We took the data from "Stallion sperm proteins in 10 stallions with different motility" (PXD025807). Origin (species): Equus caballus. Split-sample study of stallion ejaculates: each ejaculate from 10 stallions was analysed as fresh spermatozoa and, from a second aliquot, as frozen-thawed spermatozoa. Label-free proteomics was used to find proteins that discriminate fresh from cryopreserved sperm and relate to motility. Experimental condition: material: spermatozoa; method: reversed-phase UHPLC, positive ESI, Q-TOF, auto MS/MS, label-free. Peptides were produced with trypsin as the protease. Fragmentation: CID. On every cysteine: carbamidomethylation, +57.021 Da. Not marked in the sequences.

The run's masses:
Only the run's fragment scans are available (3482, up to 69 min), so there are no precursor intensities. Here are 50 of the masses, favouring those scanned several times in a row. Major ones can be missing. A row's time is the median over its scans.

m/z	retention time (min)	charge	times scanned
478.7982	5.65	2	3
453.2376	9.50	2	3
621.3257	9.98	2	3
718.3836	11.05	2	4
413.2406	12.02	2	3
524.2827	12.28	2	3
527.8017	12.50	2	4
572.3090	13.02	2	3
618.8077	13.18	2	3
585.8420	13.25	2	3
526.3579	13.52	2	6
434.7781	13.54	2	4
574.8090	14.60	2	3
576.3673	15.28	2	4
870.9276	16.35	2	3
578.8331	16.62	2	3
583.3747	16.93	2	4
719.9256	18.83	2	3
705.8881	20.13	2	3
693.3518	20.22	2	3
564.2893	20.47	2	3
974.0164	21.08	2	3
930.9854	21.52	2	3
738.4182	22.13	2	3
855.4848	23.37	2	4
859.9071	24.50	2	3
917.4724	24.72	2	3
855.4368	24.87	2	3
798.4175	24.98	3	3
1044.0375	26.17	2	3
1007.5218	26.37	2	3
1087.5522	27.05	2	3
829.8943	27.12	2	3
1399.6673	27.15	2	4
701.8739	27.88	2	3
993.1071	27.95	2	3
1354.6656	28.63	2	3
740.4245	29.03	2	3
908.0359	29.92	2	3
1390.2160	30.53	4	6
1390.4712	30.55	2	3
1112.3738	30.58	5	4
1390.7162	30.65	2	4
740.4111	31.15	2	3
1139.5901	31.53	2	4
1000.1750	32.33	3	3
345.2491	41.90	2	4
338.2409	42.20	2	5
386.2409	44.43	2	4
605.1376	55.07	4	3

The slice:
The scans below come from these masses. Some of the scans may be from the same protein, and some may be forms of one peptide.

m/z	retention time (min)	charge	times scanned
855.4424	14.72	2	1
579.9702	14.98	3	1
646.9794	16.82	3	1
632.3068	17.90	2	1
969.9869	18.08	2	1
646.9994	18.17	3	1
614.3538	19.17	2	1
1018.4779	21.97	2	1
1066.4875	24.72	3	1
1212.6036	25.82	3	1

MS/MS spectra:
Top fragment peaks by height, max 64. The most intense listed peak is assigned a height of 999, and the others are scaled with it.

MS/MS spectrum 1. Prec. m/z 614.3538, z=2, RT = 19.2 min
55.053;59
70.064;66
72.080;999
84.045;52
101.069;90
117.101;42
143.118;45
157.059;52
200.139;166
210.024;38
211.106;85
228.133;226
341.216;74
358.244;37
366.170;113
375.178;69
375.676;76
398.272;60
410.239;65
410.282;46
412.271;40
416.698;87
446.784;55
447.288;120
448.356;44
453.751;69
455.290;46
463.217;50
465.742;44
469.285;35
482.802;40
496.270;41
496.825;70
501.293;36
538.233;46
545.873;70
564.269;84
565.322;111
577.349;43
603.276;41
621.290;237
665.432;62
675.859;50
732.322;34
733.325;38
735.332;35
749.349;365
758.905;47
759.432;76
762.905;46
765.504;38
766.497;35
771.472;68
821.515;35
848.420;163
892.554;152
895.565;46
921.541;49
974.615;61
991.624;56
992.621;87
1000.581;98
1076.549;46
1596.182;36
First choice: VQLQLQTELR
Reliability: 85%
Protein: Coiled-coil domain containing 136 (CCDC136, F6QKD5)
Fragment matches: 72.080 [V immonium]; 228.133 [b2]; 200.139 [a2]; 1000.581 [y8]; 101.069 [Q immonium]; 211.106 [b2-NH3]; 759.432 [y6]; 341.216 [b3]; 84.045 [E-H2O immonium]; 469.285 [b4]
Probably mixed in: KAVVGPLVGAVVQGTNSSR (3+, m/z 613.68): 398.272 [b4]; 564.269 [y5]; 621.290 [y6]; 665.432 [b7]; 749.349 [y7]; 848.420 [y8]; 892.554 [b10]; 991.624 [b11]

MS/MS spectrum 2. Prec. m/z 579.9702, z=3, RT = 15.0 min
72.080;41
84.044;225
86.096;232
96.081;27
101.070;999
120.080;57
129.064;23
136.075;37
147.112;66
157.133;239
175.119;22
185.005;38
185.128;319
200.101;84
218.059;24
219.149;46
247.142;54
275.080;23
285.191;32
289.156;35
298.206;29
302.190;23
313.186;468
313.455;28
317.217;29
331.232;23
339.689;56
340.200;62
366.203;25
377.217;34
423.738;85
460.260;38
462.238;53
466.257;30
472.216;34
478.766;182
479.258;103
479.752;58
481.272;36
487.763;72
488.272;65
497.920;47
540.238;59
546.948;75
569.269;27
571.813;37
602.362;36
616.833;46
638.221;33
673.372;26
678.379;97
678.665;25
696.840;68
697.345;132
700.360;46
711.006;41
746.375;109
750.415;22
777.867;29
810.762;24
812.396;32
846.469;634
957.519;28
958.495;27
First choice: VFVCGGVTTATDVQKR
Reliability: 90%
Protein: BTB domain-containing protein (LOC100066986, F7A6Z7)
Fragment matches: 101.070 [Q immonium]; 84.044 [Q-NH3 immonium]; 746.375 [y14^2]; 696.840 [y13^2]; 120.080 [F immonium]; 247.142 [b2]; 497.920 [y14^3]; 219.149 [a2]; 616.833 [y12^2]; 72.080 [V immonium]; 175.119 [y1]
Probably mixed in: LAQPAPYSAIK (2+, m/z 579.83): 147.112 [y1]; 185.128 [b2]; 313.186 [b3]; 331.232 [y3]; 481.272 [b5]; 678.379 [y6]; 846.469 [y8]

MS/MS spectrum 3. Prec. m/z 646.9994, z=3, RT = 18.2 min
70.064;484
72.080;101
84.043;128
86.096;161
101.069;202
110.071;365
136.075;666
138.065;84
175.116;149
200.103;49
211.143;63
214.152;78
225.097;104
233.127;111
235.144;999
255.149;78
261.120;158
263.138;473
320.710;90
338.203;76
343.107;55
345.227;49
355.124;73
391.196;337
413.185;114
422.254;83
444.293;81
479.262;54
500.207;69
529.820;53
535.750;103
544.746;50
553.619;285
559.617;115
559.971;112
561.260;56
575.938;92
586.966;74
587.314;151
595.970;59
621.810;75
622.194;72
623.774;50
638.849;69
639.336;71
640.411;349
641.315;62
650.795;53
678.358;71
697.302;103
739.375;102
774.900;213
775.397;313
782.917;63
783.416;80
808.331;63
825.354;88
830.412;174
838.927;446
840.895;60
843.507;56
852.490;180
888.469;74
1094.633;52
First choice: YVQACSHLQPDPVVGLR
Reliability: 99%
Protein: Sperm acrosome developmental regulator (TSC22D4, A0A3Q2GUM4)
Fragment matches: 235.144 [a2]; 136.075 [Y immonium]; 70.064 [P immonium]; 263.138 [b2]; 838.927 [y15^2]; 110.071 [H immonium]; 640.411 [y6]; 391.196 [b3]; 775.397 [y14^2 13C]; 774.900 [y14^2]; 101.069 [Q immonium]; 852.490 [y8]; 830.412 [y15-NH3^2]; 86.096 [L/I immonium]; 175.116 [y1]; 84.043 [Q-NH3 immonium]; 559.617 [y15^3]; 225.097 [internal SH]; 739.375 [y13^2]; 72.080 [V immonium]; 320.710 [y6^2]; 444.293 [y4]; 888.469 [y16^2]; 641.315 [precursor-NH3^3]; 200.103 [internal QA]; 345.227 [y3]

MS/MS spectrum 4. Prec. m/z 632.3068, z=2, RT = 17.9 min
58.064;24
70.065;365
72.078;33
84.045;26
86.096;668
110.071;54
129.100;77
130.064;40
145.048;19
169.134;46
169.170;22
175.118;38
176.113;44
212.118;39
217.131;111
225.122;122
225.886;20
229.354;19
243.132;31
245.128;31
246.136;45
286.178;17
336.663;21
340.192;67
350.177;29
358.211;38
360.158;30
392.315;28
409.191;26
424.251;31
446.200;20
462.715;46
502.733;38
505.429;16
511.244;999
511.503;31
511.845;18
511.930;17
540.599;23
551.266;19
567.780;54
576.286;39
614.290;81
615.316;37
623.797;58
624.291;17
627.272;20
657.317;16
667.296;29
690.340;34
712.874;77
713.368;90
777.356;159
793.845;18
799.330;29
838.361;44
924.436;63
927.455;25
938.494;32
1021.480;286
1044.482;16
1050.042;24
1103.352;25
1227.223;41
First choice: [Acetyl]-SIPFSNTHYR
Reliability: 99%
Protein: Sperm surface protein Sp17 (SPA17, F6U860)
Fragment matches: 511.244 [y8^2]; 86.096 [L/I immonium]; 70.065 [P immonium]; 1021.480 [y8]; 777.356 [y6]; 225.122 [b2-H2O]; 217.131 [internal PF-CO]; 340.192 [b3]; 924.436 [y7]; 623.797 [precursor-NH3^2]; 110.071 [H immonium]; 567.780 [y9^2]; 462.715 [y7^2]; 576.286 [y4]; 175.118 [y1]; 358.211 [internal IPF]; 502.733 [y8-NH3^2]; 690.340 [y5]; 245.128 [internal PF]; 243.132 [b2]; 336.663 [y5-H2O^2]; 446.200 [internal PFSN]

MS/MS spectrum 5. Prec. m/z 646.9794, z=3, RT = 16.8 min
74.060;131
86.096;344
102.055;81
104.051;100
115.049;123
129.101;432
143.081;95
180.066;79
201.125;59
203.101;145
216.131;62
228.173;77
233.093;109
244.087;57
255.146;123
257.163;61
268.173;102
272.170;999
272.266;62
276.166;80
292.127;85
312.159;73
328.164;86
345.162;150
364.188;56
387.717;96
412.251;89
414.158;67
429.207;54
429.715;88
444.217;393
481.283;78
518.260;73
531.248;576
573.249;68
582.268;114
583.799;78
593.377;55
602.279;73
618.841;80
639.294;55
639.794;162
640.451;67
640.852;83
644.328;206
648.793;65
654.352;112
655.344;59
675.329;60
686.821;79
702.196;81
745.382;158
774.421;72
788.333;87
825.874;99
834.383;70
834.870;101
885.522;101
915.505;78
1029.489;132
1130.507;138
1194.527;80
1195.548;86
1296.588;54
First choice: FKAGESSLGGEMTISGDPR
Reliability: 90%
Protein: A-kinase anchoring protein 3 (AKAP3, A0A3Q2HIA1)
Fragment matches: 272.170 [y2]; 531.248 [y5]; 444.217 [y4]; 86.096 [L/I immonium]; 644.328 [y6]; 639.794 [b13-NH3^2]; 745.382 [y7]; 345.162 [b7-H2O^2]; 74.060 [T immonium]; 255.146 [y2-NH3]; 115.049 [internal GG]; 233.093 [internal MT]; 104.051 [M immonium]; 825.874 [b17-NH3^2]; 429.715 [y8-H2O^2]; 788.333 [y16-NH3^2]; 102.055 [E immonium]; 1194.527 [b12]; 276.166 [b2]; 602.279 [b6-H2O]; 834.383 [b17^2]; 364.188 [y7-H2O^2]; 639.294 [b13-H2O^2]

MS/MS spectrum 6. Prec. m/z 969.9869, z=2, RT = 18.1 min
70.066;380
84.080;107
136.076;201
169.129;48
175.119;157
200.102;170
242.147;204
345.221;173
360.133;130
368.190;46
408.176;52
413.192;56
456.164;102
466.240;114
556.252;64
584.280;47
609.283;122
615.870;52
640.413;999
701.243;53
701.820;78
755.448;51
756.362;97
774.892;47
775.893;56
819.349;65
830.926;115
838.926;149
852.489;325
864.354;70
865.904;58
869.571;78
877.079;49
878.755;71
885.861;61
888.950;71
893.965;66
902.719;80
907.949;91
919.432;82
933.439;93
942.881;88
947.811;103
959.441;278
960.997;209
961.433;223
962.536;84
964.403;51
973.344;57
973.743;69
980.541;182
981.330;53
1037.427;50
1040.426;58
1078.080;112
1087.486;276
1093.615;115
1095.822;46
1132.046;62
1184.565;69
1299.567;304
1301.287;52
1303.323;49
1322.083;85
The same neutral mass as scan 3, at another charge and at about the same time. The peaks in common include scan 3's y1, y3, y6, y8, y14^2 and y15^2.
First choice: YVQACSHLQPDPVVGLR
Reliability: 99%
Protein: Sperm acrosome developmental regulator (TSC22D4, A0A3Q2GUM4)
Fragment matches: 640.413 [y6]; 70.066 [P immonium]; 852.489 [y8]; 1299.567 [b11]; 959.441 [b8]; 1087.486 [b9]; 960.997 [precursor-H2O^2]; 242.147 [internal LQ]; 136.076 [Y immonium]; 980.541 [y9]; 345.221 [y3]; 200.102 [internal QA]; 175.119 [y1]; 838.926 [y15^2]; 360.133 [internal QAC]; 1093.615 [y10]; 466.240 [internal SHLQ]; 456.164 [internal ACSH]; 962.536 [y9-H2O]; 1184.565 [b10]; 755.448 [y7]; 774.892 [y14^2]

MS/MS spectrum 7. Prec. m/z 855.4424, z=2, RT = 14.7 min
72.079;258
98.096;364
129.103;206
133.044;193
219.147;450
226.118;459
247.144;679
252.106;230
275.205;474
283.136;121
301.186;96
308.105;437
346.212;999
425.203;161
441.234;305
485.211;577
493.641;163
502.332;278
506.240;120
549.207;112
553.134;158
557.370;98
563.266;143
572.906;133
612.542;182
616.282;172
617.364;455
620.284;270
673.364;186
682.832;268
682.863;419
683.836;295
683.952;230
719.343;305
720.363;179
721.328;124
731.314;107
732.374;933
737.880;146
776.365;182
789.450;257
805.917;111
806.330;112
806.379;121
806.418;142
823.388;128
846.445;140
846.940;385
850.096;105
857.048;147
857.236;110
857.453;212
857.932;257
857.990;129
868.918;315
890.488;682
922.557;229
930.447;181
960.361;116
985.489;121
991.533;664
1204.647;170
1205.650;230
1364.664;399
First choice: VFVCGGVTTATDVQKK
Reliability: 99%
Protein: a variant or close relative of BTB domain-containing protein (LOC100066986, F7A6Z7)
Fragment matches: 346.212 [b3]; 732.374 [y14^2]; 890.488 [y8]; 247.144 [b2]; 991.533 [y9]; 275.205 [y2]; 617.364 [y5]; 219.147 [a2]; 1364.664 [y13]; 846.940 [precursor-NH3^2]; 719.343 [b7]; 502.332 [y4]; 620.284 [b6]; 72.079 [V immonium]; 789.450 [y7]; 1205.650 [y12 13C]; 129.103 [y1-H2O]; 133.044 [C(cam) immonium]; 1204.647 [y12]; 563.266 [b5]; 806.418 [y15^2 13C]; 846.445 [precursor-H2O^2]; 506.240 [b4]; 805.917 [y15^2]

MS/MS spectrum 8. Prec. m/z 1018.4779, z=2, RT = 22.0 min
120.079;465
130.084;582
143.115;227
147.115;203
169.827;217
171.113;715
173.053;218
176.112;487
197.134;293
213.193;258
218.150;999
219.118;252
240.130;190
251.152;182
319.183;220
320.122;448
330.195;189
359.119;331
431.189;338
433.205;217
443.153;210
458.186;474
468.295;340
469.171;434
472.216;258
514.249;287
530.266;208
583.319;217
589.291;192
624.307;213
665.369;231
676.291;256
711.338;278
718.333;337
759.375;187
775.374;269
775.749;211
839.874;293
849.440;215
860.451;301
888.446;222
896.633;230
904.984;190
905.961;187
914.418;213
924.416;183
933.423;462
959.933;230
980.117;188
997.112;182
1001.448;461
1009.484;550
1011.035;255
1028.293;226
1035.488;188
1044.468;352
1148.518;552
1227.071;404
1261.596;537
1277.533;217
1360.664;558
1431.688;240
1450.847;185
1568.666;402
First choice: VAFDGDAVLFSDESDHIAK
Reliability: 99%
Protein: 5'-nucleotidase, cytosolic IB (NT5C1B, F7AJ59)
Fragment matches: 218.150 [y2]; 171.113 [b2]; 130.084 [y1-NH3]; 1360.664 [y12]; 1148.518 [y10]; 1009.484 [precursor-H2O^2]; 1261.596 [y11]; 120.079 [F immonium]; 933.423 [y17^2]; 1001.448 [y9]; 320.122 [internal FDG]; 1568.666 [b15]; 468.295 [y4]; 359.119 [internal DGDA]; 860.451 [a9]; 775.374 [b8]; 472.216 [b5-H2O]; 676.291 [b7]; 1431.688 [y13]; 959.933 [y18-H2O^2]; 143.115 [a2]; 888.446 [b9]; 173.053 [internal DG]; 433.205 [b4]; 583.319 [y5]; 914.418 [y8]; 147.115 [y1]; 924.416 [y17-H2O^2]

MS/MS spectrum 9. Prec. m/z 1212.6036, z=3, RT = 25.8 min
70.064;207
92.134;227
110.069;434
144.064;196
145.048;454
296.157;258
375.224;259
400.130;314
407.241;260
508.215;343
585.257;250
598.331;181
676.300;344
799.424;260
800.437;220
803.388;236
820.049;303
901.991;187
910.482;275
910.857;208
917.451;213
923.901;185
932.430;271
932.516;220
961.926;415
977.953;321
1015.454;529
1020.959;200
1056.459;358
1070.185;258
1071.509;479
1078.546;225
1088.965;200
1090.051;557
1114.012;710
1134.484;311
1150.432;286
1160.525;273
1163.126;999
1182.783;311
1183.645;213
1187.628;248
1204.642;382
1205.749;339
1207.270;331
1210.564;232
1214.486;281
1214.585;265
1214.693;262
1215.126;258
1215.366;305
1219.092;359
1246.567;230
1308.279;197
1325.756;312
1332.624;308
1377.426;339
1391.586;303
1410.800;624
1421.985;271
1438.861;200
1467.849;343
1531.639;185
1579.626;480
First choice: no reliable match

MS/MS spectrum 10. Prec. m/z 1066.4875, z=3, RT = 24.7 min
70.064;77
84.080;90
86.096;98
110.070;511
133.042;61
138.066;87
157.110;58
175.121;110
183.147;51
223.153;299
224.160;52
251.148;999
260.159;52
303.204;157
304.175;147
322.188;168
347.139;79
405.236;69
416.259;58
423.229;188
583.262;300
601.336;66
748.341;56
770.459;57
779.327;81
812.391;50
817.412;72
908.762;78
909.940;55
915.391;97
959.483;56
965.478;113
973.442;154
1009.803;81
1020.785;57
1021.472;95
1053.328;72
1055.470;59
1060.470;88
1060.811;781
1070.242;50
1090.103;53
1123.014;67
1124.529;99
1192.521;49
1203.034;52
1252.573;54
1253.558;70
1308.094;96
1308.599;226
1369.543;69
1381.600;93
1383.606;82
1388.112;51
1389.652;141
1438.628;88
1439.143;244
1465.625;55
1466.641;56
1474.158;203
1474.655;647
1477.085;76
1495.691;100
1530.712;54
First choice: HLATCPLCDFCSLKLEQCFSEANLQR
Reliability: 99%
Protein: Acrosin-binding protein (ACRBP, A0A9L0R2I4)
Fragment matches: 251.148 [b2]; 1060.811 [precursor-NH3^3]; 1474.655 [y24^2 13C]; 110.070 [H immonium]; 583.262 [b5]; 223.153 [a2]; 1439.143 [b24-H2O^2]; 1308.599 [y21^2 13C]; 1474.158 [y24^2]; 423.229 [b4]; 322.188 [b3]; 973.442 [b16^2]; 304.175 [b3-H2O]; 175.121 [y1]; 1124.529 [y9]; 86.096 [L/I immonium]; 1308.094 [y21^2]; 1381.600 [y11]; 84.080 [K-NH3 immonium]; 1438.628 [y23^2]; 1060.470 [precursor-H2O^3]; 779.327 [b13-H2O^2]; 70.064 [P immonium]; 817.412 [y7]; 1123.014 [y18^2]; 601.336 [y5]; 133.042 [C(cam) immonium]; 416.259 [y3]; 1465.625 [y24-NH3^2]; 1252.573 [y10]; 1530.712 [y25^2]; 1203.034 [y19^2]; 1388.112 [y22^2]

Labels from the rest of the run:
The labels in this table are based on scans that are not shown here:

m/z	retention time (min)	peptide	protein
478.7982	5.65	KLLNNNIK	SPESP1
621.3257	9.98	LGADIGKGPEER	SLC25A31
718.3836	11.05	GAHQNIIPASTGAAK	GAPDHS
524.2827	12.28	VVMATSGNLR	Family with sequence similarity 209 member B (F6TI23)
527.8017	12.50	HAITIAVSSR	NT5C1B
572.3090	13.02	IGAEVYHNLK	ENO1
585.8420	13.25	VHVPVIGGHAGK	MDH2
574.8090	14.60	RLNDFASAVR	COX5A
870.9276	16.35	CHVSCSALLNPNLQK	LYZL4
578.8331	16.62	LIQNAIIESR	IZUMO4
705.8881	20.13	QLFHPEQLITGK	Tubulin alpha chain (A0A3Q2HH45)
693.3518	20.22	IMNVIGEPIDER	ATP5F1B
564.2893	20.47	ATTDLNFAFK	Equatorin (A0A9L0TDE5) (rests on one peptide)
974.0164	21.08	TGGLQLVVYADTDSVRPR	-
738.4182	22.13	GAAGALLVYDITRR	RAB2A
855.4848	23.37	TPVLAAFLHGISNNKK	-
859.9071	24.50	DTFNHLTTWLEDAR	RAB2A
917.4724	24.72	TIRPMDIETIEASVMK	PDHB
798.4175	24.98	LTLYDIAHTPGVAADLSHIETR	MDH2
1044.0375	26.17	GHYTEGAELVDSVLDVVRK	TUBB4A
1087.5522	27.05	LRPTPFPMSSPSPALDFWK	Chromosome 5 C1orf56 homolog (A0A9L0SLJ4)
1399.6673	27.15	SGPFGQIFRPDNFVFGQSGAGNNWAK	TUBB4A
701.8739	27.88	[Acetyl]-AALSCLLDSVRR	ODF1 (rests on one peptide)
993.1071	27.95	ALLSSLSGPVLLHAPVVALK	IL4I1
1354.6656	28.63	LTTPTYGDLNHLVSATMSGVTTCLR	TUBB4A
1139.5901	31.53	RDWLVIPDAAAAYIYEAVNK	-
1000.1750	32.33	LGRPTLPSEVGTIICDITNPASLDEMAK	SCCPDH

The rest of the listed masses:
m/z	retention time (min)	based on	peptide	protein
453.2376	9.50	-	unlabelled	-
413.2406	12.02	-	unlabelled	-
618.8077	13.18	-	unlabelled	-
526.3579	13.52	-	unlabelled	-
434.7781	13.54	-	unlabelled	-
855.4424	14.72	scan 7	VFVCGGVTTATDVQKK	a variant or close relative of BTB domain-containing protein (F7A6Z7)
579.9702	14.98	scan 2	VFVCGGVTTATDVQKR	BTB domain-containing protein (F7A6Z7)
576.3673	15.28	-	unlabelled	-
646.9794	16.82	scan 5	FKAGESSLGGEMTISGDPR	AKAP3
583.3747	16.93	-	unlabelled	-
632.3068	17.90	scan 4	[Acetyl]-SIPFSNTHYR	SPA17
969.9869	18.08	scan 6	YVQACSHLQPDPVVGLR	TSC22D4
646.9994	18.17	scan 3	YVQACSHLQPDPVVGLR	TSC22D4
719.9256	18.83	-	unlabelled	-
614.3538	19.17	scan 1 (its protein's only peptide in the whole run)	VQLQLQTELR	CCDC136 (rests on one peptide)
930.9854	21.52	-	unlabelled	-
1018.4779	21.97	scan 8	VAFDGDAVLFSDESDHIAK	NT5C1B
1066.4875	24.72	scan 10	HLATCPLCDFCSLKLEQCFSEANLQR	ACRBP
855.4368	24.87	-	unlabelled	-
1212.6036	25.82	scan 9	unlabelled	-
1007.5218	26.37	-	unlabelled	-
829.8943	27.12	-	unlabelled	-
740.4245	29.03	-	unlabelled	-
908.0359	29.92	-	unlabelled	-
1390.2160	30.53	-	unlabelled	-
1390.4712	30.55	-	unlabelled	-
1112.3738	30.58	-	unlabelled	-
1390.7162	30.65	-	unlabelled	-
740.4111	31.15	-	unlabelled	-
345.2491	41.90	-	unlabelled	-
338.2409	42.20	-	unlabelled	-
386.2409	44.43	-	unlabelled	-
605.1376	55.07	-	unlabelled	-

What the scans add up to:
- Scans 2 and 7: 2 peptides of BTB domain-containing protein (LOC100066986, F7A6Z7) or of its close relatives.